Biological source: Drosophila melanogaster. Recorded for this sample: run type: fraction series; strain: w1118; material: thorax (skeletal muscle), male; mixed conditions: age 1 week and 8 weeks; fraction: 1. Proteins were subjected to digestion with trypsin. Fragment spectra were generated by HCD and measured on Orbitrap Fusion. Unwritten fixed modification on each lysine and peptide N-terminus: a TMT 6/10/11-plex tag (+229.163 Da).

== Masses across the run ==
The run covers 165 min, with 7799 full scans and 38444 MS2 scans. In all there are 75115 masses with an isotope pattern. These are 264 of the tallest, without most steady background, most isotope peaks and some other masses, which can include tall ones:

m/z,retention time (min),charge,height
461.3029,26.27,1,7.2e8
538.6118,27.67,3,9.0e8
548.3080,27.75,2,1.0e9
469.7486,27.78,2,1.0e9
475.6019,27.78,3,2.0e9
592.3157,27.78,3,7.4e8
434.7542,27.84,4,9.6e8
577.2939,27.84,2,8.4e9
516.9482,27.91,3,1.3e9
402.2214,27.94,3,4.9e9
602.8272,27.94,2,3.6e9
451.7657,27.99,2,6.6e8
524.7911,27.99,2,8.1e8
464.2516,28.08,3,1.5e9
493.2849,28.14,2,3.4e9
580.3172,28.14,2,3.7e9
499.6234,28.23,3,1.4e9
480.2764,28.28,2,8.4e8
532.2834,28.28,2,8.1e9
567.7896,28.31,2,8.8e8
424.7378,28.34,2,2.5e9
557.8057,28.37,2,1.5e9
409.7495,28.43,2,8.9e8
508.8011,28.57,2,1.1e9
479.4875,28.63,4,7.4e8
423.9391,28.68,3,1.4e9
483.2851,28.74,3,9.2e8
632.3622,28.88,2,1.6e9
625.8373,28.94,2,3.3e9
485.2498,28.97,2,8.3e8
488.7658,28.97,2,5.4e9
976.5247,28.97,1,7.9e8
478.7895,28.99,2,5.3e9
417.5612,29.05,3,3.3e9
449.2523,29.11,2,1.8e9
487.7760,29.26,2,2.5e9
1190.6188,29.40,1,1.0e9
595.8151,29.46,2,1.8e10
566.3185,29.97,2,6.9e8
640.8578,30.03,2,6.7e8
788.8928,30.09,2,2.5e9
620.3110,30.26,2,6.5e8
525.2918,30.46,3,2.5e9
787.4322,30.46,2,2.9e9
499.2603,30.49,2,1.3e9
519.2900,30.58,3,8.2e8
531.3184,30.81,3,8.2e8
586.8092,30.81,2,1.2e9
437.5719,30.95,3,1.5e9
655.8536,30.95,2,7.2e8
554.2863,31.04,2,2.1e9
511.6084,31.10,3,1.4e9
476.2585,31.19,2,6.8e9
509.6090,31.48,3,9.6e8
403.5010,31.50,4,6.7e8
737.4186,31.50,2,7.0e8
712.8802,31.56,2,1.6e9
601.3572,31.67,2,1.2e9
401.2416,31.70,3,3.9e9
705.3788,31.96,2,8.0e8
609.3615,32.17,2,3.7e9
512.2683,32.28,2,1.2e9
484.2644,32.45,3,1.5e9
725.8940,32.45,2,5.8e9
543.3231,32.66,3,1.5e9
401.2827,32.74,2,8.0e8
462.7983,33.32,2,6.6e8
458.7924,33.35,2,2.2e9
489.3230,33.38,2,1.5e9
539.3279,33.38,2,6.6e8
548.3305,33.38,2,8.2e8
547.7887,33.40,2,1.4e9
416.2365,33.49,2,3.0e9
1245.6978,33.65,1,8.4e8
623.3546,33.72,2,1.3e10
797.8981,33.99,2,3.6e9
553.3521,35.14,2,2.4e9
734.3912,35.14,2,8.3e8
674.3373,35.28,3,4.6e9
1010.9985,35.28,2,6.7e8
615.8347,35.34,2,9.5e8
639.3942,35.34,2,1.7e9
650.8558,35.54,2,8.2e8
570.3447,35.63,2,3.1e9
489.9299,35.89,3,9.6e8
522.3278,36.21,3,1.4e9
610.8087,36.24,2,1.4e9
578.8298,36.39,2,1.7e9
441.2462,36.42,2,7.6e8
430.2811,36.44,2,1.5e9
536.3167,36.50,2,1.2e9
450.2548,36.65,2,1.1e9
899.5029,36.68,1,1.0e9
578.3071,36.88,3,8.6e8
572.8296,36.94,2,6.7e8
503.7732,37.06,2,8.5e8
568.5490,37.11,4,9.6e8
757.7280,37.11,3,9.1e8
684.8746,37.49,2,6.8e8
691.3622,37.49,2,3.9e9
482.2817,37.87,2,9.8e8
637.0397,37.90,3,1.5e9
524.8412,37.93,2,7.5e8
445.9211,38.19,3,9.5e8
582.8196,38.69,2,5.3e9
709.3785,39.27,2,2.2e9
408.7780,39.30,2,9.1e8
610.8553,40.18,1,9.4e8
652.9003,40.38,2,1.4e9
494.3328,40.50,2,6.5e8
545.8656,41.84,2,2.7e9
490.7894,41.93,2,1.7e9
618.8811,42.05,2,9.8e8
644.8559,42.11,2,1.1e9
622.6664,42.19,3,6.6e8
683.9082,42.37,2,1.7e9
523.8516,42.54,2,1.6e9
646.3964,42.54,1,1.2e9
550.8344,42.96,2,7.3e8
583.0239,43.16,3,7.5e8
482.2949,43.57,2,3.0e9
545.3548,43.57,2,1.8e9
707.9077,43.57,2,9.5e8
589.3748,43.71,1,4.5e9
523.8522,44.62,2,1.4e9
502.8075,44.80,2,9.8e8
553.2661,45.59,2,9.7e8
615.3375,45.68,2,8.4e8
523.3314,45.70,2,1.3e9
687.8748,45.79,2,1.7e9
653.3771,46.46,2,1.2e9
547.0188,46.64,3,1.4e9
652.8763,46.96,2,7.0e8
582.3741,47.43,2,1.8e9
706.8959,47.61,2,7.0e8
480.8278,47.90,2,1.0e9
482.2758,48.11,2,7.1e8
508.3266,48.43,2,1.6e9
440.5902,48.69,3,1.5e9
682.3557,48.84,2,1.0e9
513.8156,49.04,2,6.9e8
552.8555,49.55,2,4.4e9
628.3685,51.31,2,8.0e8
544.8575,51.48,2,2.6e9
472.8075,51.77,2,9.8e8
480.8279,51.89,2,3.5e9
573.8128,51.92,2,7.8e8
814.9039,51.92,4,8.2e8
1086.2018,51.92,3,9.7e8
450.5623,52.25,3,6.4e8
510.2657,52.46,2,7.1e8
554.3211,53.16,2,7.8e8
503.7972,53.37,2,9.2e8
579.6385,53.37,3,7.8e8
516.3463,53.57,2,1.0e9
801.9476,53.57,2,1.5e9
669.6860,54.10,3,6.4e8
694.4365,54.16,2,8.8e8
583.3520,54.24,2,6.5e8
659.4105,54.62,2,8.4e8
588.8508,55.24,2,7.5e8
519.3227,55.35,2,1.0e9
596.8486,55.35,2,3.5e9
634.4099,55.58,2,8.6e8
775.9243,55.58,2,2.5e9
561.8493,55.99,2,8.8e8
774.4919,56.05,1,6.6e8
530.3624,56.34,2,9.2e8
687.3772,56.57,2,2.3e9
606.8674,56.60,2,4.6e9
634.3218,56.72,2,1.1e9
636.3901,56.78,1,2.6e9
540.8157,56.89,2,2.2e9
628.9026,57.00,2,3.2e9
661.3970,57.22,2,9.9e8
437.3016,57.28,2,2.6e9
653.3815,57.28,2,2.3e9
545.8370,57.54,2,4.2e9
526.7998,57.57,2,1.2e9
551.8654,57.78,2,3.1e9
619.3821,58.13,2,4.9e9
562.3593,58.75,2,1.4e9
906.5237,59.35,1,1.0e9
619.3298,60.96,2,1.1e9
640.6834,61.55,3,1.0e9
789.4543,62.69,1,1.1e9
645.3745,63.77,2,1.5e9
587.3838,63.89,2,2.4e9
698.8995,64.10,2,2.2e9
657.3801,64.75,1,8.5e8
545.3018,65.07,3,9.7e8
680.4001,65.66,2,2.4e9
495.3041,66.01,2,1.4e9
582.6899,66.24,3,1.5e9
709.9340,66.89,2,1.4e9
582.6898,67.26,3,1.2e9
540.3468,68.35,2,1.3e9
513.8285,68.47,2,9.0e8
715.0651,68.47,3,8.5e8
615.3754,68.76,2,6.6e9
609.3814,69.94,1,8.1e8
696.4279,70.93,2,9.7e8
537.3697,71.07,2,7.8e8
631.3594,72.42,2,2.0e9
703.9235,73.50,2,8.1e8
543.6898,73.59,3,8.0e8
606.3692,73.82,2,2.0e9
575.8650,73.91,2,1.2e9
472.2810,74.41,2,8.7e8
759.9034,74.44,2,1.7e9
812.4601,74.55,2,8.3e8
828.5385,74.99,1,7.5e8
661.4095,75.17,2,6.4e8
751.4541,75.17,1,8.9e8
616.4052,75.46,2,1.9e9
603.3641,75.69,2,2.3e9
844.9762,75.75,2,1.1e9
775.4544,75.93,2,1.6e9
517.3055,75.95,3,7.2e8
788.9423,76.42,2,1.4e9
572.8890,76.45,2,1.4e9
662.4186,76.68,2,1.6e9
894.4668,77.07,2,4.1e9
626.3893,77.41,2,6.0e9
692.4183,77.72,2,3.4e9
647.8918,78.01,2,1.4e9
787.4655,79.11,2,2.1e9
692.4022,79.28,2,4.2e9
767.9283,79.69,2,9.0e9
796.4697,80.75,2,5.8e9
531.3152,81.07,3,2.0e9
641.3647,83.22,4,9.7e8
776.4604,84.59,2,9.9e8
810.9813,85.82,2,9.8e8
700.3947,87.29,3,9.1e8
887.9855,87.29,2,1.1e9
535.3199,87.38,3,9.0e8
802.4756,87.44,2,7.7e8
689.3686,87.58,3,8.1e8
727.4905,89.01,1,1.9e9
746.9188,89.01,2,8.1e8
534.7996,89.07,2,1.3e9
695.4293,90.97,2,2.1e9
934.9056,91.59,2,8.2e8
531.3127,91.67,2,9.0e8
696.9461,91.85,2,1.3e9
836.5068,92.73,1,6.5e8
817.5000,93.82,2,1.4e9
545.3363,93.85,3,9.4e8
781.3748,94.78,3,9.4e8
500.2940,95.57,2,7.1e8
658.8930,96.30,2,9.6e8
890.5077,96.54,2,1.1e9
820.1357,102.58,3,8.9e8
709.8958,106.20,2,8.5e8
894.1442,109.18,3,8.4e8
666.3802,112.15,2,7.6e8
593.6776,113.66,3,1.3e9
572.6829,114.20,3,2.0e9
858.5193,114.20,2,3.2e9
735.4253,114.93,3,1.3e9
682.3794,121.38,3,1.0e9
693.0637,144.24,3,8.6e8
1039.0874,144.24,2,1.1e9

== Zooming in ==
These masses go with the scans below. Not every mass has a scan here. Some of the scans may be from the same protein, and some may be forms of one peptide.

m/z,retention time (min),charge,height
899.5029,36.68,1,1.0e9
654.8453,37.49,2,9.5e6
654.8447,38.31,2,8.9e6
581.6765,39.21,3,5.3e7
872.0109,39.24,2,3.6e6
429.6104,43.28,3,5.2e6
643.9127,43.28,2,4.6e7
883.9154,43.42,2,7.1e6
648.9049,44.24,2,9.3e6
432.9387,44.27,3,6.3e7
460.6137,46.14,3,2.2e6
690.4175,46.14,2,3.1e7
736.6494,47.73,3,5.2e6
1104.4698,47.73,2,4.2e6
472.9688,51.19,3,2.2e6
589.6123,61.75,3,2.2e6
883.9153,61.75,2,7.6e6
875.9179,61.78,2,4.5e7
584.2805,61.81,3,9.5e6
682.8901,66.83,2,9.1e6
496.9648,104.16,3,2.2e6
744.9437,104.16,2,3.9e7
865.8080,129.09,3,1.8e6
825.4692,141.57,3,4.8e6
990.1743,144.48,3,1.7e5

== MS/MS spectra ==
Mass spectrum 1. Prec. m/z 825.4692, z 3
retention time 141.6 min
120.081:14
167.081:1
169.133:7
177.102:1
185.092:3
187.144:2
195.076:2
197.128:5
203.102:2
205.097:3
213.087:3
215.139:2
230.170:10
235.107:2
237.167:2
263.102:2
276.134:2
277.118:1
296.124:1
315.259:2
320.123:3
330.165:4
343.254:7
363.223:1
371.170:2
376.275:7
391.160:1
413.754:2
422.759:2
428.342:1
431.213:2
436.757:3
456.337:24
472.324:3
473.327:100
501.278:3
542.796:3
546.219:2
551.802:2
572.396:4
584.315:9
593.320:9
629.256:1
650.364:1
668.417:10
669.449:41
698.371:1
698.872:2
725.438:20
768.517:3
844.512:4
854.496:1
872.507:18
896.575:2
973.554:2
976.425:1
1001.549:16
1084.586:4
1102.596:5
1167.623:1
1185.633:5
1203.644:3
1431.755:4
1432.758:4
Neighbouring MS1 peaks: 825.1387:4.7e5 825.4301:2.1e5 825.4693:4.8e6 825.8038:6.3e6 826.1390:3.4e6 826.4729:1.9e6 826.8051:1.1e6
Leading candidate: LLPDGFETTLDFGAVPVPK
Probability correct: 99%
From: Trifunctional purine biosynthetic protein adenosine-3 (Gart, P00967)
Peak labels: F immonium = 120.081; internal VP-28 = 169.133; internal GF-28 = 177.102; internal PD-28 = 185.092; internal TL-28 = 187.144; internal VP = 197.128; internal TT = 203.102; internal GF = 205.097; internal PD = 213.087; internal TL = 215.139; whole tag = 230.170; internal DF-28 = 235.107; y_2^2 = 237.167; internal DF = 263.102; internal FGA = 276.134; internal FE = 277.118; a_1 = 315.259; internal DGF = 320.123; internal TLD = 330.165; b_1 = 343.254; y_1 = 376.275; internal DFGA = 391.160; a_2 = 428.342; internal TTLD = 431.213; b_2 = 456.337; y_2 = 473.327; internal PDGFE = 546.219; y_3 = 572.396; b_4 = 668.417; y_4 = 669.449; b_5 = 725.438; y_5 = 768.517; a_6 = 844.512; b_6-18 = 854.496; b_6 = 872.507; y_7 = 896.575; a_7 = 973.554; b_7 = 1001.549; b_8-18 = 1084.586; b_8 = 1102.596; b_9-18 = 1185.633; b_9 = 1203.644; b_11 = 1431.755; b_11 M+1 = 1432.758

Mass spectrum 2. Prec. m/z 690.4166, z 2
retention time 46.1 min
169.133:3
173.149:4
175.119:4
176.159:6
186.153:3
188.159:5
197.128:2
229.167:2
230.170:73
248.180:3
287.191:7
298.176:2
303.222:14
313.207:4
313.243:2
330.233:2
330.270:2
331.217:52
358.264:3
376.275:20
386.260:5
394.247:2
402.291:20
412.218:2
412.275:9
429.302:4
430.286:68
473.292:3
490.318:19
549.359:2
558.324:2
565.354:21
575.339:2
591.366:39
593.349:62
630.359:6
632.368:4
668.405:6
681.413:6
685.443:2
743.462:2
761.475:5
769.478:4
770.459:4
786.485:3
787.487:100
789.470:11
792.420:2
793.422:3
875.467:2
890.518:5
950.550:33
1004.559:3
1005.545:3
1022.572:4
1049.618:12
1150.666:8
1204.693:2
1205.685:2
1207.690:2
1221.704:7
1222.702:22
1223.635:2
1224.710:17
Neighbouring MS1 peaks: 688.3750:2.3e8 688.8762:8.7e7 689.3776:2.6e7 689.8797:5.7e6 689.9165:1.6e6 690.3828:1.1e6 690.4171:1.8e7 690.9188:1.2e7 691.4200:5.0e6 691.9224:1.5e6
Leading candidate: TVYPVTNK
Probability correct: 99%
From: Probable cytochrome P450 28a5 (Cyp28a5, Q9V419)
Peak labels: internal PV-28 = 169.133; internal PV = 197.128; whole tag = 230.170; internal PVT = 298.176; a_1 = 303.222; b_1 = 331.217; y_1-18 = 358.264; y_1 = 376.275; y_5^2 = 394.247; a_2 = 402.291; internal PVTN = 412.218; b_2-18 = 412.275; b_2 = 430.286; y_2-17 = 473.292; y_2 = 490.318; a_3 = 565.354; b_3-18 = 575.339; y_3 = 591.366; b_3 = 593.349; precursor-18^2 = 681.413; a_5 = 761.475; y_5-18 = 769.478; y_5-17 = 770.459; y_5 = 787.487; b_5 = 789.470; b_6 = 890.518; y_6 = 950.550; b_7 = 1004.559; y_7 = 1049.618

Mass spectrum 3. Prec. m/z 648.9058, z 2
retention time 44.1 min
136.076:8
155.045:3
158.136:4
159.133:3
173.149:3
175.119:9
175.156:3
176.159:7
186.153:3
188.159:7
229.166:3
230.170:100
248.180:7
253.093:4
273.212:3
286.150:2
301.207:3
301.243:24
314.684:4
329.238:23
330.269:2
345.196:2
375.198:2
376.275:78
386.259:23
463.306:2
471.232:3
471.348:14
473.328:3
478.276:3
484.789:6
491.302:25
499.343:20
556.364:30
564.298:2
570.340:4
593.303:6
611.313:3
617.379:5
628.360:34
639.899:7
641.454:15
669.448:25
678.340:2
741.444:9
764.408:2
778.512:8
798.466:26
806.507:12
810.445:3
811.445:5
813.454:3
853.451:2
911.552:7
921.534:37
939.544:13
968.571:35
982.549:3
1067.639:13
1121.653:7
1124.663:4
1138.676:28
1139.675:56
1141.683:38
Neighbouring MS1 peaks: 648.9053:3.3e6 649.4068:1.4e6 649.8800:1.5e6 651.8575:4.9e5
Leading candidate: VGLGLHDK
Probability correct: 99%
From: Trifunctional purine biosynthetic protein adenosine-3 (Gart, P00967)
Peak labels: whole tag = 230.170; internal HD = 253.093; a_1 = 301.243; b_1 = 329.238; y_1 = 376.275; b_2 = 386.259; a_3 = 471.348; y_7^2 = 484.789; y_2 = 491.302; b_3 = 499.343; b_4 = 556.364; y_3 = 628.360; precursor-18^2 = 639.899; a_5 = 641.454; b_5 = 669.448; y_4 = 741.444; a_6 = 778.512; y_5 = 798.466; b_6 = 806.507; y_6 = 911.552; b_7 = 921.534; y_7 = 968.571

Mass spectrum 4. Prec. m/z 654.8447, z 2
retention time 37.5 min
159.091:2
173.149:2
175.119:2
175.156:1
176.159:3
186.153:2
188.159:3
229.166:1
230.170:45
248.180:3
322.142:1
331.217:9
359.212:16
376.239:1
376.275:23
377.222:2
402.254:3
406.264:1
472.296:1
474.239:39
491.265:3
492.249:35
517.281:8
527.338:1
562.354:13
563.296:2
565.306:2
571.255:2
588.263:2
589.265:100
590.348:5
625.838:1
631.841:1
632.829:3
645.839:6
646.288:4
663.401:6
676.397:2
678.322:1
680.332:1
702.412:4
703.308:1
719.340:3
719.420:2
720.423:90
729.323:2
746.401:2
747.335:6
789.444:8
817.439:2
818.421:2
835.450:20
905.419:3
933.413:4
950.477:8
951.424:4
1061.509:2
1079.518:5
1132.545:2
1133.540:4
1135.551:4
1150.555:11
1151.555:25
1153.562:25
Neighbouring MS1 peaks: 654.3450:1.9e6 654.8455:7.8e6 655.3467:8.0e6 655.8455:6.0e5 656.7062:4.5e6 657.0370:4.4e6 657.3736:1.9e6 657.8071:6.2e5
Leading candidate: EDDGTWK
Probability correct: 99%
From: Synaptosomal-associated protein 25 (Snap25, P36975)
Peak labels: W immonium = 159.091; whole tag = 230.170; a_1 = 331.217; b_1 = 359.212; y_1 = 376.275; b_2 = 474.239; y_2 = 562.354; b_3-18 = 571.255; b_3 = 589.265; precursor-18^2 = 645.839; b_4 = 646.288; y_3 = 663.401; y_4-18 = 702.412; a_5 = 719.340; y_4 = 720.423; b_5-18 = 729.323; b_5 = 747.335; y_5-18 = 817.439; y_5-17 = 818.421; y_5 = 835.450; a_6 = 905.419; b_6 = 933.413; y_6 = 950.477

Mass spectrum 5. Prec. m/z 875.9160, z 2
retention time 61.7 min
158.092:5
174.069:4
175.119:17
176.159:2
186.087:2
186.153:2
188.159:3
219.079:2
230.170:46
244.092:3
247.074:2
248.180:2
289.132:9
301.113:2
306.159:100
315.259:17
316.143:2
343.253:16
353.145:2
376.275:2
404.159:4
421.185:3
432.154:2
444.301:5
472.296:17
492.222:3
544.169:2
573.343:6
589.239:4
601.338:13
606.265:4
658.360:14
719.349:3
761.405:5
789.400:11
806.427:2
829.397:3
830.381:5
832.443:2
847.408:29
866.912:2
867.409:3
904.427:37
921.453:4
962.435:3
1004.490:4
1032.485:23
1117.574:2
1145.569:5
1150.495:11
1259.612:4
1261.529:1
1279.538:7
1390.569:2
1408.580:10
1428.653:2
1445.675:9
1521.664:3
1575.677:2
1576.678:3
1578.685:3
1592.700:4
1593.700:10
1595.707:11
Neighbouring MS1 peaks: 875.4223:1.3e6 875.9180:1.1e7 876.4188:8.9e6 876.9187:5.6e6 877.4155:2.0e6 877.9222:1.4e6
Leading candidate: IEEGMDQINADMR
Probability correct: 99%
From: Synaptosomal-associated protein 25 (Snap25, P36975)
Peak labels: y_1-17 = 158.092; y_1 = 175.119; internal NA = 186.087; internal MD-28 = 219.079; whole tag = 230.170; internal DQ = 244.092; internal MD = 247.074; y_2-17 = 289.132; internal NAD = 301.113; y_2 = 306.159; a_1 = 315.259; b_1 = 343.253; y_3-17 = 404.159; y_3 = 421.185; internal GMDQ = 432.154; a_2 = 444.301; b_2 = 472.296; y_4 = 492.222; a_3 = 573.343; y_5-17 = 589.239; b_3 = 601.338; y_5 = 606.265; b_4 = 658.360; y_6 = 719.349; a_5 = 761.405; b_5 = 789.400; y_7-18 = 829.397; y_7-17 = 830.381; y_7 = 847.408; precursor-18^2 = 866.912; precursor-17^2 = 867.409; b_6 = 904.427; y_8 = 962.435; a_7 = 1004.490; b_7 = 1032.485; a_8 = 1117.574; b_8 = 1145.569; y_10 = 1150.495; b_9 = 1259.612; y_11-18 = 1261.529; y_11 = 1279.538; y_12-18 = 1390.569; y_12 = 1408.580; b_11-17 = 1428.653; b_11 = 1445.675

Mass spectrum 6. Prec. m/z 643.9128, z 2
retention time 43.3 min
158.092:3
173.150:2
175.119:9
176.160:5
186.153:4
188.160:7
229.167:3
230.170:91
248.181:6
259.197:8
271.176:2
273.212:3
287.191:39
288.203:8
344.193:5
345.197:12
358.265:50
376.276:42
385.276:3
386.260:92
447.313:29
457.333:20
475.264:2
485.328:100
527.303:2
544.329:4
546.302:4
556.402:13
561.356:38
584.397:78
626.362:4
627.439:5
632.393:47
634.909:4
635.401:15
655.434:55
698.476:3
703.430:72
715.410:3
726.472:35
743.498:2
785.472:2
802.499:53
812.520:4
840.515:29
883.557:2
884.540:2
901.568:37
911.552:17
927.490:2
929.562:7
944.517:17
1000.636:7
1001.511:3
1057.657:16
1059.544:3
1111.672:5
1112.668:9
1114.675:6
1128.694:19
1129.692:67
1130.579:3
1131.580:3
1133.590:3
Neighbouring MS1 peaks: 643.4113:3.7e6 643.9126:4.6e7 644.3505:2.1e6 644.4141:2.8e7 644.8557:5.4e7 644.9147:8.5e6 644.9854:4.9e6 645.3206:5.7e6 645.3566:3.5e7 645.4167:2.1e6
Leading candidate: GVVVAANAK
Probability correct: 99%
From: Trifunctional purine biosynthetic protein adenosine-3 (Gart, P00967)
Peak labels: whole tag = 230.170; a_1 = 259.197; b_1 = 287.191; a_2 = 358.265; y_1 = 376.276; b_2 = 386.260; y_2 = 447.313; a_3 = 457.333; b_3 = 485.328; y_3-17 = 544.329; a_4 = 556.402; y_3 = 561.356; b_4 = 584.397; a_5 = 627.439; y_4 = 632.393; precursor-18^2 = 634.909; precursor-17^2 = 635.401; b_5 = 655.434; a_6 = 698.476; y_5 = 703.430; b_6 = 726.472; y_6-17 = 785.472; y_6 = 802.499; a_7 = 812.520; b_7 = 840.515; a_8 = 883.557; y_7-17 = 884.540; y_7 = 901.568; b_8 = 911.552; y_8 = 1000.636

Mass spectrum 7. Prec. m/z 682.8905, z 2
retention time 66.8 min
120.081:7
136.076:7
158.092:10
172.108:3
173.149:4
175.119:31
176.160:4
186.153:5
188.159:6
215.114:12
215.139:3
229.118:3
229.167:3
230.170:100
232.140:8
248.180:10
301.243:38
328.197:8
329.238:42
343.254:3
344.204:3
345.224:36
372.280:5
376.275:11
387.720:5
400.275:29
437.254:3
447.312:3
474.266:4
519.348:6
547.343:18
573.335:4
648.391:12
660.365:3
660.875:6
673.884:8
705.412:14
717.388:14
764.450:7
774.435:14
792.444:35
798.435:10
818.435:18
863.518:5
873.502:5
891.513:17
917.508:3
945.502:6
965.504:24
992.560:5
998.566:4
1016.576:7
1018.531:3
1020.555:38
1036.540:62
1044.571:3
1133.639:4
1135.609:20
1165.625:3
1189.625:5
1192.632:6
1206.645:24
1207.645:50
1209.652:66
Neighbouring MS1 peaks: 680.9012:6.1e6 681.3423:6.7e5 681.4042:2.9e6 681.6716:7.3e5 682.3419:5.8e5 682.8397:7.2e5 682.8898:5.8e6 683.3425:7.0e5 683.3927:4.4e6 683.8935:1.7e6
Leading candidate: VAFTGSVEIGR
Probability correct: 99%
From: GH20910p (A9UNE9)
Peak labels: F immonium = 120.081; y_1-17 = 158.092; y_1 = 175.119; y_2-17 = 215.114; internal VE = 229.118; whole tag = 230.170; y_2 = 232.140; a_1 = 301.243; y_3-17 = 328.197; b_1 = 329.238; y_3 = 345.224; a_2 = 372.280; b_2 = 400.275; y_4 = 474.266; a_3 = 519.348; b_3 = 547.343; y_5 = 573.335; b_4 = 648.391; y_6 = 660.365; precursor-18^2 = 673.884; b_5 = 705.412; y_7 = 717.388; a_6 = 764.450; b_6-18 = 774.435; b_6 = 792.444; y_8 = 818.435; a_7 = 863.518; b_7-18 = 873.502; b_7 = 891.513; y_9 = 965.504; a_8 = 992.560; y_10-18 = 1018.531; b_8 = 1020.555; y_10 = 1036.540; b_9 = 1133.639

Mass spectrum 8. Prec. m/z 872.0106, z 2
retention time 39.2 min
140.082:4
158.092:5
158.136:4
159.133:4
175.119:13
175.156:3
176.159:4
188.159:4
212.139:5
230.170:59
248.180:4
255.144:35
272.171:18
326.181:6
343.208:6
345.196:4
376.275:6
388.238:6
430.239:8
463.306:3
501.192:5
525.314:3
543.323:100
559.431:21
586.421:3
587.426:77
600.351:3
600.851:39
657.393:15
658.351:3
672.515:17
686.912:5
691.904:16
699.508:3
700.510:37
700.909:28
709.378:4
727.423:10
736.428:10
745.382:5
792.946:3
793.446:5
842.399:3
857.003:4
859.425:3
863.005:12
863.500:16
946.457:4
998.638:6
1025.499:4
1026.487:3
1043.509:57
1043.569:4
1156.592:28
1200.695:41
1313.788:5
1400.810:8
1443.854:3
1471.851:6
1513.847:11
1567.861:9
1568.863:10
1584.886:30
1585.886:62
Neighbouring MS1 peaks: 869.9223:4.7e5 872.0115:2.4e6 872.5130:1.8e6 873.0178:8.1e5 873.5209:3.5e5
Leading candidate: KLPSNSDLSAPR
Probability correct: 99%
From: Trifunctional purine biosynthetic protein adenosine-3 (Gart, P00967)
Peak labels: y_1-17 = 158.092; y_1 = 175.119; whole tag = 230.170; y_2-17 = 255.144; y_2 = 272.171; y_3-17 = 326.181; y_3 = 343.208; y_4 = 430.239; internal PSNSD = 501.192; y_5-18 = 525.314; y_5 = 543.323; a_1 = 559.431; b_1 = 587.426; b_7^2 = 600.851; b_8^2 = 657.393; y_6 = 658.351; a_2 = 672.515; b_9-18^2 = 691.904; b_2 = 700.510; b_9^2 = 700.909; b_10-18^2 = 727.423; b_10^2 = 736.428; y_7 = 745.382; y_8-17 = 842.399; y_8 = 859.425; precursor-18^2 = 863.005; precursor-17^2 = 863.500; y_9 = 946.457; b_5 = 998.638; y_10-18 = 1025.499; y_10-17 = 1026.487; y_10 = 1043.509; y_11 = 1156.592; b_7 = 1200.695; b_8 = 1313.788; b_9 = 1400.810; a_10 = 1443.854; b_10 = 1471.851

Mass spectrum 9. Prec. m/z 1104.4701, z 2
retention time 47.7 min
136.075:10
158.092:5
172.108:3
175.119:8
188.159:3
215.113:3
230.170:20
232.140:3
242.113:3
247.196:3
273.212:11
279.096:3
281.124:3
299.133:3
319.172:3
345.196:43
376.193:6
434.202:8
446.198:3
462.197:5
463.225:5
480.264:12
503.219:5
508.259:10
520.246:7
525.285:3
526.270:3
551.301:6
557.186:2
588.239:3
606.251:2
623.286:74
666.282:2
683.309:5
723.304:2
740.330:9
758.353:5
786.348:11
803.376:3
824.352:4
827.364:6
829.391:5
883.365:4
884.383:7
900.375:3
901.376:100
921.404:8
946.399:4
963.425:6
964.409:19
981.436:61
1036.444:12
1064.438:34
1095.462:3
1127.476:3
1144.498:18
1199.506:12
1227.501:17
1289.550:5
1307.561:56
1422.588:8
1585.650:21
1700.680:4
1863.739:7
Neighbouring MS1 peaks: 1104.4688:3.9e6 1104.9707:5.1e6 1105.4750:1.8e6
Leading candidate: DYDYDYYPGSGYGSGSGR
Probability correct: 99%
From: Mrj, isoform E (mrj, A8DYF7)
Peak labels: Y immonium = 136.075; y_1-17 = 158.092; y_1 = 175.119; y_2-17 = 215.113; whole tag = 230.170; y_2 = 232.140; internal PGS = 242.113; internal YD = 279.096; internal PGSG = 299.133; y_3 = 319.172; b_1 = 345.196; y_4 = 376.193; y_5-17 = 446.198; internal PGSGY = 462.197; y_5 = 463.225; a_2 = 480.264; y_6-17 = 503.219; b_2 = 508.259; y_6 = 520.246; internal YDYD = 557.186; b_3 = 623.286; y_7-17 = 666.282; y_7 = 683.309; y_8-17 = 723.304; y_8 = 740.330; a_4 = 758.353; b_4 = 786.348; y_9 = 827.364; b_5-18 = 883.365; y_10 = 884.383; b_5 = 901.376; y_11-18 = 963.425; y_11-17 = 964.409; y_11 = 981.436; a_6 = 1036.444; b_6 = 1064.438; precursor-18^2 = 1095.462; y_12-17 = 1127.476; y_12 = 1144.498; a_7 = 1199.506; b_7 = 1227.501; y_13-18 = 1289.550; y_13 = 1307.561; y_14 = 1422.588; y_15 = 1585.650; y_16 = 1700.680; y_17 = 1863.739

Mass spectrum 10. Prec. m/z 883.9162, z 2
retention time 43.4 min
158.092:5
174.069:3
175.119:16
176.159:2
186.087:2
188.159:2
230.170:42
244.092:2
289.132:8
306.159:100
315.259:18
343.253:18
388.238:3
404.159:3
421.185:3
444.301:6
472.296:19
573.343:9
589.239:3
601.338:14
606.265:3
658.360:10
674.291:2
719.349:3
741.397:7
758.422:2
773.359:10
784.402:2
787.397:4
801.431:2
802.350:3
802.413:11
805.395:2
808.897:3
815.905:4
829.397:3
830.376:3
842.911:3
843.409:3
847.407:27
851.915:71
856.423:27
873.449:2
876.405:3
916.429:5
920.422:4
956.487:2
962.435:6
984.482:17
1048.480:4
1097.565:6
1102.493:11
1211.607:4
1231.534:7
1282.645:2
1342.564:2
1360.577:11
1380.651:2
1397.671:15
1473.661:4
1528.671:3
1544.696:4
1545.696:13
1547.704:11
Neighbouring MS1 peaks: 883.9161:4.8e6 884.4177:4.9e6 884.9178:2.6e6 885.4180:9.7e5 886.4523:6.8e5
Against scan 5, this peptide measures about 16.00 Da heavier. The peaks in common include that scan's b_4, y_1, y_2, y_3, y_5, y_6, y_7 and y_8. Shifted by that mass: scan 5's b_5 to 805.395, b_6 to 920.422, b_7 to 1048.480.
Leading candidate: IEEGM[Oxidation]DQINADMR
Probability correct: 99%
From: Synaptosomal-associated protein 25 (Snap25, P36975)
Peak labels: y_1-17 = 158.092; y_1 = 175.119; internal NA = 186.087; whole tag = 230.170; internal DQ = 244.092; y_2-17 = 289.132; y_2 = 306.159; a_1 = 315.259; b_1 = 343.253; y_3-17 = 404.159; y_3 = 421.185; a_2 = 444.301; b_2 = 472.296; a_3 = 573.343; y_5-17 = 589.239; b_3 = 601.338; y_5 = 606.265; b_4 = 658.360; y_6 = 719.349; b_5-64 = 741.397; b_5 = 805.395; y_7-18 = 829.397; y_7-17 = 830.376; y_7 = 847.407; precursor-64^2 = 851.915; b_6-64 = 856.423; b_6 = 920.422; y_8 = 962.435; b_7-64 = 984.482; b_7 = 1048.480; b_8-64 = 1097.565; y_10-64 = 1102.493; b_9-64 = 1211.607; y_11-64 = 1231.534; b_10-64 = 1282.645; y_12-64 = 1360.577; b_11-64 = 1397.671

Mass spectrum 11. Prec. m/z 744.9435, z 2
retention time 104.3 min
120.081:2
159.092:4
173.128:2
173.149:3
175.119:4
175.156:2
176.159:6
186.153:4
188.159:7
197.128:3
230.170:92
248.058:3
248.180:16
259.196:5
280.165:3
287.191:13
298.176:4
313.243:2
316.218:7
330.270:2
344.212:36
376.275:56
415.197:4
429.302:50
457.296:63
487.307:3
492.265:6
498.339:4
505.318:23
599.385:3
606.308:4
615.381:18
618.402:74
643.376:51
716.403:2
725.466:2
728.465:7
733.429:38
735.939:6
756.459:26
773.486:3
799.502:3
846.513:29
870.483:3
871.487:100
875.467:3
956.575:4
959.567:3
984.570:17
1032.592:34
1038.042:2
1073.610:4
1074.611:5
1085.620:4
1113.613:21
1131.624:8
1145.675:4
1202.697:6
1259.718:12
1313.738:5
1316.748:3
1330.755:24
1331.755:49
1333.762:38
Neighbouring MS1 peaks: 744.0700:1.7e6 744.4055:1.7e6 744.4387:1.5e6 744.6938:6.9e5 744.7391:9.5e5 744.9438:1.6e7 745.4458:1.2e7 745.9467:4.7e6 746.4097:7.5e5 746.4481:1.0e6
Leading candidate: GGIWLDLEK
Probability correct: 99%
From: Probable cytochrome P450 28a5 (Cyp28a5, Q9V419)
Peak labels: W immonium = 159.092; whole tag = 230.170; a_1 = 259.196; b_1 = 287.191; a_2 = 316.218; b_2 = 344.212; y_1 = 376.275; internal WLD = 415.197; a_3 = 429.302; b_3 = 457.296; y_2-18 = 487.307; y_2 = 505.318; a_4 = 615.381; y_3 = 618.402; b_4 = 643.376; y_4-17 = 716.403; a_5 = 728.465; y_4 = 733.429; precursor-18^2 = 735.939; b_5 = 756.459; y_5 = 846.513; b_6 = 871.487; a_7 = 956.575; b_7 = 984.570; y_6 = 1032.592; a_8 = 1085.620; b_8 = 1113.613; y_7 = 1145.675; y_8 = 1202.697

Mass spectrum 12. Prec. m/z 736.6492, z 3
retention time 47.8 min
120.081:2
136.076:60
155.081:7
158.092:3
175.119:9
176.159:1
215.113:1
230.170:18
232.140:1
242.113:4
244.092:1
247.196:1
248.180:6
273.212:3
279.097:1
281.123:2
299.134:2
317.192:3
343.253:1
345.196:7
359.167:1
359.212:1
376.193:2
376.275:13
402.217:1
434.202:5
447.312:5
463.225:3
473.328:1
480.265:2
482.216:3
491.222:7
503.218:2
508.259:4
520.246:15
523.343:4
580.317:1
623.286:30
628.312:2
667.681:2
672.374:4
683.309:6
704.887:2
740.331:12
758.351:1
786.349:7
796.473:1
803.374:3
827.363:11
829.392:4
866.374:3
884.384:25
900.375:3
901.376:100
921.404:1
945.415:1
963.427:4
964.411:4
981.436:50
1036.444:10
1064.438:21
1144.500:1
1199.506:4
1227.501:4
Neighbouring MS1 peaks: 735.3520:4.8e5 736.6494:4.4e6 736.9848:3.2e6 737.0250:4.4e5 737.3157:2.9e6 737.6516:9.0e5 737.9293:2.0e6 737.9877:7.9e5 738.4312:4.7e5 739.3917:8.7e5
Same neutral mass as scan 9, at another charge and at about the same time. The peaks in common include that scan's y_5, y_6, y_7, y_8, y_9, y_10, y_11 and y_12.
Leading candidate: DYDYDYYPGSGYGSGSGR
Probability correct: 99%
From: Mrj, isoform E (mrj, A8DYF7)
Peak labels: Y immonium = 136.076; internal PG = 155.081; y_1-17 = 158.092; y_1 = 175.119; y_2-17 = 215.113; whole tag = 230.170; y_2 = 232.140; internal PGS = 242.113; internal YD = 279.097; internal PGSG = 299.134; b_1 = 345.196; y_4-17 = 359.167; y_4 = 376.193; y_5 = 463.225; a_2 = 480.265; y_11-18^2 = 482.216; y_11^2 = 491.222; y_6-17 = 503.218; b_2 = 508.259; y_6 = 520.246; b_3 = 623.286; y_7 = 683.309; y_8 = 740.331; a_4 = 758.351; b_4 = 786.349; y_9 = 827.363; y_10-18 = 866.374; y_10 = 884.384; b_5 = 901.376; y_11-18 = 963.427; y_11-17 = 964.411; y_11 = 981.436; a_6 = 1036.444; b_6 = 1064.438; y_12 = 1144.500; a_7 = 1199.506; b_7 = 1227.501

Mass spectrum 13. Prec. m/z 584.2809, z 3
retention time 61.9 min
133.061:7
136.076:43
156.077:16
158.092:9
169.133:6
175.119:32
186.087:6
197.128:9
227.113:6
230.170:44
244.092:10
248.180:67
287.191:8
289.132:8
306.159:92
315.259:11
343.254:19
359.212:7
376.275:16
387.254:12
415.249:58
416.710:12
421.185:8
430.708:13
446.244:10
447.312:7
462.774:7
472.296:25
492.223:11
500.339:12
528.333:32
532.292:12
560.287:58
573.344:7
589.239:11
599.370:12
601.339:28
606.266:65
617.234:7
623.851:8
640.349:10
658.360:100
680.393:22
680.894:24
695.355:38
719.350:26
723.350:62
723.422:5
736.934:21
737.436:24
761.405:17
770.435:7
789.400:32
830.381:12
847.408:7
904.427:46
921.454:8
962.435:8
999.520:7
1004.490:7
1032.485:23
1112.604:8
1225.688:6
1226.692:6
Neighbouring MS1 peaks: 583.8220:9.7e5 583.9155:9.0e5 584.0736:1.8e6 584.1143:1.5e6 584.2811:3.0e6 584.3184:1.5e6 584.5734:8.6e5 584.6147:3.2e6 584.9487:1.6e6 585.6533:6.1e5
Same neutral mass as scan 5, in a different charge state and at about the same time. Recurring here: that scan's y_1, y_2, y_3, y_4, y_5, y_6, y_7 and y_8.
Leading candidate: IEEGMDQINADMR
Probability correct: 99%
From: Synaptosomal-associated protein 25 (Snap25, P36975)
Peak labels: y_1-17 = 158.092; y_1 = 175.119; internal NA = 186.087; whole tag = 230.170; internal DQ = 244.092; y_2-17 = 289.132; y_2 = 306.159; a_1 = 315.259; b_1 = 343.254; y_3 = 421.185; b_2 = 472.296; y_4 = 492.223; a_3 = 573.344; y_5-17 = 589.239; b_3 = 601.339; y_5 = 606.266; b_4-18 = 640.349; b_4 = 658.360; y_6 = 719.350; a_5 = 761.405; b_5 = 789.400; y_7-17 = 830.381; y_7 = 847.408; b_6 = 904.427; y_8 = 962.435; a_7 = 1004.490; b_7 = 1032.485

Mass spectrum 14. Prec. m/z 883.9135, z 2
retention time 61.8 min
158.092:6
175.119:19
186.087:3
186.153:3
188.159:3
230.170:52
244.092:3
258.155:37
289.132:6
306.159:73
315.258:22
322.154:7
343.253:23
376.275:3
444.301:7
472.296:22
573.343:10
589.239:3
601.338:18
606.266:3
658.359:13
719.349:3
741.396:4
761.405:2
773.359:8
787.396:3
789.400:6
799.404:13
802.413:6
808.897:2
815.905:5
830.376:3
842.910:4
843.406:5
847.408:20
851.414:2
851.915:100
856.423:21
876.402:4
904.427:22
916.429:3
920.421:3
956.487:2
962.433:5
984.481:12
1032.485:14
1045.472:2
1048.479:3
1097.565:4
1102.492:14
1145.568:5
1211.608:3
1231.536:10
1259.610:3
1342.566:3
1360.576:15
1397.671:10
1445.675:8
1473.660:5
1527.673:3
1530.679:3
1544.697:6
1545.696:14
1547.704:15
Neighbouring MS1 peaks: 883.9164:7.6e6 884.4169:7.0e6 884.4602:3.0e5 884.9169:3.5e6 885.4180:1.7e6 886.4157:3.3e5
The same precursor as scan 10, but 18 min later. The peaks in common include that scan's b_6, b_7, y_1, y_2, y_5, y_6, y_7 and y_8.
Leading candidate: IEEGM[Oxidation]DQINADMR
Probability correct: 99%
From: Synaptosomal-associated protein 25 (Snap25, P36975)
Peak labels: y_1-17 = 158.092; y_1 = 175.119; whole tag = 230.170; y_2-17 = 289.132; y_2 = 306.159; a_1 = 315.258; b_1 = 343.253; a_2 = 444.301; b_2 = 472.296; a_3 = 573.343; y_5-17 = 589.239; b_3 = 601.338; y_5 = 606.266; b_4 = 658.359; y_6 = 719.349; b_5-64 = 741.396; y_7-17 = 830.376; y_7 = 847.408; precursor-64^2 = 851.915; b_6-64 = 856.423; b_6 = 920.421; y_8 = 962.433; b_7-64 = 984.481; y_9-64 = 1045.472; b_7 = 1048.479; b_8-64 = 1097.565; y_10-64 = 1102.492; b_9-64 = 1211.608; y_11-64 = 1231.536; y_12-64 = 1360.576; b_11-64 = 1397.671

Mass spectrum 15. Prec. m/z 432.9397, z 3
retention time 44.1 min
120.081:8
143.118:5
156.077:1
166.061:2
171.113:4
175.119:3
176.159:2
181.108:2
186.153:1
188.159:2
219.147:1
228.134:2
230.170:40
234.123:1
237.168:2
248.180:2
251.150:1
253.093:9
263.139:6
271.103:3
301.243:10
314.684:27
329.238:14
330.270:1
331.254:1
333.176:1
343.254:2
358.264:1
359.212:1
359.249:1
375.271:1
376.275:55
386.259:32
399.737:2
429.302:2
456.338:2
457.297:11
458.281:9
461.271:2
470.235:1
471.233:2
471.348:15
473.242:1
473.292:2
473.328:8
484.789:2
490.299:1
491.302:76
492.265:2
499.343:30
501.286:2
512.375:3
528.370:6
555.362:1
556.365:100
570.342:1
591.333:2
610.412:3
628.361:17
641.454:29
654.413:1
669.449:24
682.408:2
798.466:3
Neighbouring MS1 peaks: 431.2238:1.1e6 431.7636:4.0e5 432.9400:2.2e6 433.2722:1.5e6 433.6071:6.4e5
Same neutral mass as scan 3, at another charge and at about the same time. Recurring here: that scan's b_3, b_4, b_5, y_1, y_2, y_3, y_5 and y_7^2.
Leading candidate: VGLGLHDK
Probability correct: 99%
From: Trifunctional purine biosynthetic protein adenosine-3 (Gart, P00967)
Peak labels: internal GL-28 = 143.118; internal GL = 171.113; internal GLG = 228.134; whole tag = 230.170; internal LH = 251.150; internal HD = 253.093; a_1 = 301.243; y_3^2 = 314.684; b_1 = 329.238; a_2 = 358.264; y_1-17 = 359.249; y_1 = 376.275; b_2 = 386.259; y_5^2 = 399.737; b_7^2 = 461.271; a_3 = 471.348; y_2-18 = 473.292; y_7^2 = 484.789; y_2 = 491.302; b_3 = 499.343; a_4 = 528.370; b_4 = 556.365; y_3 = 628.361; a_5 = 641.454; b_5 = 669.449; y_5 = 798.466

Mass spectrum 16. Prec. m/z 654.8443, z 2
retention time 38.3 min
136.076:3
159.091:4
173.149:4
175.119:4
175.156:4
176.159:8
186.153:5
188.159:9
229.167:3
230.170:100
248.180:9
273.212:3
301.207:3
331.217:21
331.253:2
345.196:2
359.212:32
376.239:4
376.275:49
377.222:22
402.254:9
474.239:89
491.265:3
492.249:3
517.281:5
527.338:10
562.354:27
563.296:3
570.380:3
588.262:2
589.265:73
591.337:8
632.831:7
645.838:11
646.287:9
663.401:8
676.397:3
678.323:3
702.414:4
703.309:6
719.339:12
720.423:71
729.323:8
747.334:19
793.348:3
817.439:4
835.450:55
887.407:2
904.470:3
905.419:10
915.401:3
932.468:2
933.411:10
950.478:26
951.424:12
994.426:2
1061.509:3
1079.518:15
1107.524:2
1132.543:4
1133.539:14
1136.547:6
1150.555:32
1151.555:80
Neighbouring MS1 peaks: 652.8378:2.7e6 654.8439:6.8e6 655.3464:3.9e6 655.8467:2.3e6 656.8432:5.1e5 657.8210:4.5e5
The same precursor as scan 4. Recurring here: scan 4's b_5, b_6, y_1, y_2, y_3, y_4, y_5 and y_6.
Leading candidate: EDDGTWK
Probability correct: 99%
From: Synaptosomal-associated protein 25 (Snap25, P36975)
Peak labels: W immonium = 159.091; whole tag = 230.170; a_1 = 331.217; b_1 = 359.212; y_1 = 376.275; b_2 = 474.239; y_2 = 562.354; b_3 = 589.265; precursor-18^2 = 645.838; b_4 = 646.287; y_3 = 663.401; y_4-18 = 702.414; a_5 = 719.339; y_4 = 720.423; b_5-18 = 729.323; b_5 = 747.334; y_5-18 = 817.439; y_5 = 835.450; a_6 = 905.419; b_6-18 = 915.401; y_6-18 = 932.468; b_6 = 933.411; y_6 = 950.478

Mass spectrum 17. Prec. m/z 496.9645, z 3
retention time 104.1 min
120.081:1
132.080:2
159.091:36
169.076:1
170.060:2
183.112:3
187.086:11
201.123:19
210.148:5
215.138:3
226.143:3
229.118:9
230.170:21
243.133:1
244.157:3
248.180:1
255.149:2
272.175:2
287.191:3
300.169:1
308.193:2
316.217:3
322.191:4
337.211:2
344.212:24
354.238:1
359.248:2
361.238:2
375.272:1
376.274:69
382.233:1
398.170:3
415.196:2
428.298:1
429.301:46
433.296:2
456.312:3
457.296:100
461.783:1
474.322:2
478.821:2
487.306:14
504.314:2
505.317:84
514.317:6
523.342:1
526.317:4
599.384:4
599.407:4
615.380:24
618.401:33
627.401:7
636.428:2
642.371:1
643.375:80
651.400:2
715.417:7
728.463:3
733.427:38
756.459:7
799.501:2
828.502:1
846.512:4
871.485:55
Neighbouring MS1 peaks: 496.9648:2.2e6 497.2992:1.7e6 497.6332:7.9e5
Same neutral mass as scan 11, at another charge and at about the same time. The peaks in common include scan 11's b_4, b_5, b_6, y_1, y_2, y_3, y_4 and y_5.
Leading candidate: GGIWLDLEK
Probability correct: 99%
From: Probable cytochrome P450 28a5 (Cyp28a5, Q9V419)
Peak labels: W immonium = 159.091; internal LD-28 = 201.123; internal LE-28 = 215.138; internal LD = 229.118; whole tag = 230.170; internal LE = 243.133; y_2-18^2 = 244.157; internal IW-28 = 272.175; b_1 = 287.191; internal IW = 300.169; a_2 = 316.217; b_2 = 344.212; y_1-17 = 359.248; y_1 = 376.274; internal WLD = 415.196; a_3 = 429.301; b_3 = 457.296; y_2-18 = 487.306; y_2 = 505.317; a_4 = 615.380; y_3 = 618.401; b_4 = 643.375; y_4-18 = 715.417; a_5 = 728.463; y_4 = 733.427; b_5 = 756.459; y_5-18 = 828.502; y_5 = 846.512; b_6 = 871.485

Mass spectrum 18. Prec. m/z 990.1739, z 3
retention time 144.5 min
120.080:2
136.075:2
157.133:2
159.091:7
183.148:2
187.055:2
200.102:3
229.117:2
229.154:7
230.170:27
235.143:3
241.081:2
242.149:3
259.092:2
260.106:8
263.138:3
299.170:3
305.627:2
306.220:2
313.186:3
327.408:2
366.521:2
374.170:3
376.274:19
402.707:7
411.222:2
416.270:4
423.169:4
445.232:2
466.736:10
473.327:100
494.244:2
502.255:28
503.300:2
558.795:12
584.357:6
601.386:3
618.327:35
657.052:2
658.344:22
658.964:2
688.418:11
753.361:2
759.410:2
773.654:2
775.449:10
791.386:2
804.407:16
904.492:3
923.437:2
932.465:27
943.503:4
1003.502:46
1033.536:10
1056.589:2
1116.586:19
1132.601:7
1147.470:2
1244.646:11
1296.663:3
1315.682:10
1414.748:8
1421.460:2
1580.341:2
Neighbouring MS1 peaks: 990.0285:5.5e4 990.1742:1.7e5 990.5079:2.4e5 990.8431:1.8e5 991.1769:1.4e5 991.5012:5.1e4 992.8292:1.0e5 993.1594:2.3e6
Leading candidate: SVSDWQAIQAVMQYVEESSQPK
Probability correct: 99%
From: AT12926p (Trax-RB, D0IQD7)
Peak labels: Y immonium = 136.075; W immonium = 159.091; internal QA = 200.102; internal VE = 229.117; whole tag = 230.170; internal YV-28 = 235.143; internal EE-18 = 241.081; internal IQ = 242.149; internal EE = 259.092; internal MQ = 260.106; internal YV = 263.138; internal QAV = 299.170; internal QAI = 313.186; y_1 = 376.274; b_2 = 416.270; internal MQY = 423.169; y_2 = 473.327; b_3 = 503.300; y_3-17 = 584.357; y_3 = 601.386; b_4 = 618.327; y_4 = 688.418; y_5 = 775.449; b_5 = 804.407; y_6 = 904.492; b_6 = 932.465; b_7 = 1003.502; y_7 = 1033.536; b_8 = 1116.586; y_8 = 1132.601; b_9 = 1244.646; b_10 = 1315.682; b_11 = 1414.748

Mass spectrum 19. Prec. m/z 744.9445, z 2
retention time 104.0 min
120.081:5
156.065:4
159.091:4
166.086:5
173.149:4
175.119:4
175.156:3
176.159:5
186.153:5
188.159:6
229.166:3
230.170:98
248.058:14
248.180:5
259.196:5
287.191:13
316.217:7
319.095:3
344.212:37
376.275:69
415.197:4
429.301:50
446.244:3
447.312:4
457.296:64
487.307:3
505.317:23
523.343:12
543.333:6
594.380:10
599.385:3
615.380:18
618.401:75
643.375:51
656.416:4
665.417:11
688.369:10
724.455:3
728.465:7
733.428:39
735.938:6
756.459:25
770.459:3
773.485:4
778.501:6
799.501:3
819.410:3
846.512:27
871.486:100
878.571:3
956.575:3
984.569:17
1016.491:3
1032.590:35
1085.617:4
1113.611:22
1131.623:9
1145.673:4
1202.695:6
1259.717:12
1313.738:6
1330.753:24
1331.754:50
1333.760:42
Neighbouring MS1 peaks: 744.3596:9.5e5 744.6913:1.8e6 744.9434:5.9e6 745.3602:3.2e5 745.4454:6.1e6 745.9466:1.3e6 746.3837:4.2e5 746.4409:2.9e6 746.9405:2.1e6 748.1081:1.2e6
The same precursor as scan 11 and at about the same time. Recurring here: scan 11's y_1, y_2, y_3, y_4, y_5, y_6, y_7 and y_8.
Leading candidate: GGIWLDLEK
Probability correct: 99%
From: Probable cytochrome P450 28a5 (Cyp28a5, Q9V419)
Peak labels: W immonium = 159.091; whole tag = 230.170; a_1 = 259.196; b_1 = 287.191; a_2 = 316.217; b_2 = 344.212; y_1 = 376.275; internal WLD = 415.197; a_3 = 429.301; b_3 = 457.296; y_2-18 = 487.307; y_2 = 505.317; a_4 = 615.380; y_3 = 618.401; b_4 = 643.375; a_5 = 728.465; y_4 = 733.428; precursor-18^2 = 735.938; b_5 = 756.459; y_5 = 846.512; b_6 = 871.486; a_7 = 956.575; b_7 = 984.569; y_6 = 1032.590; a_8 = 1085.617; b_8 = 1113.611; y_7 = 1145.673; y_8 = 1202.695

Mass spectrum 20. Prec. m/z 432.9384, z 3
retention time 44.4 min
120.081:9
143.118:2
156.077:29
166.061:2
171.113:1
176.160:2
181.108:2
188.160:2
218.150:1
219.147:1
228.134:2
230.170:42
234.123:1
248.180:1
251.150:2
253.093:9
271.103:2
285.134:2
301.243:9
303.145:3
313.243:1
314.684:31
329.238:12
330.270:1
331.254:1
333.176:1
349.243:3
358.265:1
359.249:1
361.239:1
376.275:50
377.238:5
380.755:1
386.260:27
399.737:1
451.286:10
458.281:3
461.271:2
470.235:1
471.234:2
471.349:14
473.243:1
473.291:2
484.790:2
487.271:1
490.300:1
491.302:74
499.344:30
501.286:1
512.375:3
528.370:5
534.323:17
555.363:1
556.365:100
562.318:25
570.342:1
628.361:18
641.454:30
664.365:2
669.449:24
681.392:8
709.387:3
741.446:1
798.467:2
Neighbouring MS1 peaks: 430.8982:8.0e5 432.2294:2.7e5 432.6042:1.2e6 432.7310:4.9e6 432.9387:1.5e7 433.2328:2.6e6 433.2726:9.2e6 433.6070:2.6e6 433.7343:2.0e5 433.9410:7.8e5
Same neutral mass as scan 3, in a different charge state and at about the same time. The peaks in common include scan 3's b_4, b_5, y_1, y_2, y_3, y_4, y_5 and y_7^2.
Leading candidate: VGLGLHDK
Probability correct: 99%
From: Trifunctional purine biosynthetic protein adenosine-3 (Gart, P00967)
Peak labels: internal GL-28 = 143.118; internal GL = 171.113; internal GLG = 228.134; whole tag = 230.170; internal LH = 251.150; internal HD = 253.093; a_1 = 301.243; y_3^2 = 314.684; b_1 = 329.238; a_2 = 358.265; y_1-17 = 359.249; y_1 = 376.275; b_2 = 386.260; y_5^2 = 399.737; b_7^2 = 461.271; a_3 = 471.349; y_2-18 = 473.291; y_7^2 = 484.790; y_2 = 491.302; b_3 = 499.344; a_4 = 528.370; b_4 = 556.365; y_3 = 628.361; a_5 = 641.454; b_5 = 669.449; y_4 = 741.446; y_5 = 798.467

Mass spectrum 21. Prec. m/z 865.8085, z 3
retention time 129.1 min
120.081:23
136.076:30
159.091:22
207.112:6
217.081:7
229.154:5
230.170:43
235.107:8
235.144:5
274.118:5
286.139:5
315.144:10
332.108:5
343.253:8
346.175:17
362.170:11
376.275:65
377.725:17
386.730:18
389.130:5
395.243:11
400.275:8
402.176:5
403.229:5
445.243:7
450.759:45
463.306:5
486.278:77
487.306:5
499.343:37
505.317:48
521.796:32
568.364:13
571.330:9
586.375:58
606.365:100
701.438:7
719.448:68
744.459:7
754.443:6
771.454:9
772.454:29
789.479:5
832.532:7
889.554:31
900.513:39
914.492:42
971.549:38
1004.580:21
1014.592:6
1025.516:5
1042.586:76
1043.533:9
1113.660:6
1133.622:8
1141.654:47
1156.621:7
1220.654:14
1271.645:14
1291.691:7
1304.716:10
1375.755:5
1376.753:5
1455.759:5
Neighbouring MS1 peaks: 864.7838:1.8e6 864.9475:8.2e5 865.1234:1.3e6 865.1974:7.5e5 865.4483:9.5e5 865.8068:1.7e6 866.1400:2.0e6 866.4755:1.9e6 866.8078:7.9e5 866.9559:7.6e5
Leading candidate: LGVSWQAAVYASEDGLLTEK
Probability correct: 99%
From: ATPase family AAA domain-containing protein 3A homolog (bor, Q9VEX6)
Peak labels: Y immonium = 136.076; W immonium = 159.091; internal YA-28 = 207.112; internal SE = 217.081; whole tag = 230.170; internal YA = 235.107; internal SW = 274.118; internal DGL = 286.139; internal WQ = 315.144; internal SED = 332.108; b_1 = 343.253; y_1 = 376.275; internal SEDG = 389.130; b_2 = 400.275; internal SWQ = 402.176; y_2-18 = 487.306; b_3 = 499.343; y_2 = 505.317; b_4-18 = 568.364; b_4 = 586.375; y_3 = 606.365; y_4-18 = 701.438; y_4 = 719.448; a_5 = 744.459; b_5-18 = 754.443; b_5 = 772.454; y_5 = 832.532; y_6 = 889.554; b_6 = 900.513; b_7 = 971.549; y_7 = 1004.580; a_8 = 1014.592; b_8 = 1042.586; a_9 = 1113.660; y_8 = 1133.622; b_9 = 1141.654; y_9 = 1220.654; y_10 = 1291.691; b_10 = 1304.716; b_11 = 1375.755; b_11 M+1 = 1376.753

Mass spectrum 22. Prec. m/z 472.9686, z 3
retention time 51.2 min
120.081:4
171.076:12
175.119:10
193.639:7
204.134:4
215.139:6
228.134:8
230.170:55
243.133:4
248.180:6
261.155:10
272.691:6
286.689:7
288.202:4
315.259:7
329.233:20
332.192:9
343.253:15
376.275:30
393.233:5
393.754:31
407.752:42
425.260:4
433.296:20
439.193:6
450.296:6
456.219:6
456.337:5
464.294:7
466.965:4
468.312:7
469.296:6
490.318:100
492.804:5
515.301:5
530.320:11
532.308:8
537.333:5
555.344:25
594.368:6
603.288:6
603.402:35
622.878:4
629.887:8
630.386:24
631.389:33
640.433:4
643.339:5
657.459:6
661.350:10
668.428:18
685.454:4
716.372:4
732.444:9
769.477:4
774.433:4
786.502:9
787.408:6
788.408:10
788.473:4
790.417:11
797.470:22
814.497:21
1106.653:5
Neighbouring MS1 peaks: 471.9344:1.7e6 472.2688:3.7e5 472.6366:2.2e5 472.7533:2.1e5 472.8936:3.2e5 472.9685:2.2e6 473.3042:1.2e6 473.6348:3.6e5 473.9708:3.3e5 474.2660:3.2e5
Leading candidate: RVSLELGGK
Probability correct: 99%
From: GH20910p (A9UNE9)
Peak labels: b_1^2 = 193.639; internal LE-28 = 215.139; internal LGG = 228.134; whole tag = 230.170; internal LE = 243.133; b_3^2 = 286.689; y_1 = 376.275; b_5^2 = 407.752; y_2 = 433.296; b_6^2 = 464.294; precursor-18^3 = 466.965; b_2-17 = 468.312; y_3 = 490.318; b_7^2 = 492.804; b_3-17 = 555.344; y_4 = 603.402; a_4 = 657.459; b_4-17 = 668.428; b_4 = 685.454; y_5 = 732.444; a_5 = 786.502; b_5-17 = 797.470; b_5 = 814.497

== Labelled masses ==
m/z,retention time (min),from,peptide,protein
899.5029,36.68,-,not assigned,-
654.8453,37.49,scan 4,EDDGTWK,Snap25
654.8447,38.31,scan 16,EDDGTWK,Snap25
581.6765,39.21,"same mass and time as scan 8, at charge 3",KLPSNSDLSAPR,Gart
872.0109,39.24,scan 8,KLPSNSDLSAPR,Gart
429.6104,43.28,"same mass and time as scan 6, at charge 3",GVVVAANAK,Gart
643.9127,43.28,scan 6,GVVVAANAK,Gart
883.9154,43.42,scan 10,IEEGM[Oxidation]DQINADMR,Snap25
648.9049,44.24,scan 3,VGLGLHDK,Gart
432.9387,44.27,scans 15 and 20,VGLGLHDK,Gart
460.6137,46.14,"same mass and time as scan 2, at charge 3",TVYPVTNK,Cyp28a5
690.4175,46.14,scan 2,TVYPVTNK,Cyp28a5
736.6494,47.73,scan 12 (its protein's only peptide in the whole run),DYDYDYYPGSGYGSGSGR,mrj (rests on one peptide)
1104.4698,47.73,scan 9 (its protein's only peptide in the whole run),DYDYDYYPGSGYGSGSGR,mrj (rests on one peptide)
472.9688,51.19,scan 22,RVSLELGGK,GH20910p (A9UNE9)
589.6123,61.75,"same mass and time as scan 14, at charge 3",IEEGM[Oxidation]DQINADMR,Snap25
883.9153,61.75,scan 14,IEEGM[Oxidation]DQINADMR,Snap25
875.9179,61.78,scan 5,IEEGMDQINADMR,Snap25
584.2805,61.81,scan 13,IEEGMDQINADMR,Snap25
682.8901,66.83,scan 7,VAFTGSVEIGR,GH20910p (A9UNE9)
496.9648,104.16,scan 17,GGIWLDLEK,Cyp28a5
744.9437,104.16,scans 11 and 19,GGIWLDLEK,Cyp28a5
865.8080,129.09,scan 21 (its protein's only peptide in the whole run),LGVSWQAAVYASEDGLLTEK,bor (rests on one peptide)
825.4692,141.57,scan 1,LLPDGFETTLDFGAVPVPK,Gart
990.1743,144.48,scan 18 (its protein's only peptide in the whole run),SVSDWQAIQAVMQYVEESSQPK,Trax-RB (rests on one peptide)

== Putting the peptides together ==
- Scans 1, 3, 6, 8, 15 and 20: 4 peptides of Trifunctional purine biosynthetic protein adenosine-3 (Gart, P00967). These scans cover residues 160-168, 702-720, 811-822 and 991-998 of its 1353 residues.
- Scans 2, 11, 17 and 19: 2 peptides of Probable cytochrome P450 28a5 (Cyp28a5, Q9V419). These scans cover residues 148-155 and 496-504 of its 505 residues.
- Scans 4, 5, 10, 13, 14 and 16: 2 peptides of Synaptosomal-associated protein 25 (Snap25, P36975). These scans cover residues 67-79 and 107-113 of its 212 residues.
- Scans 7 and 22: 2 peptides of GH20910p (A9UNE9). These scans cover residues 247-257 and 270-278 of its 502 residues.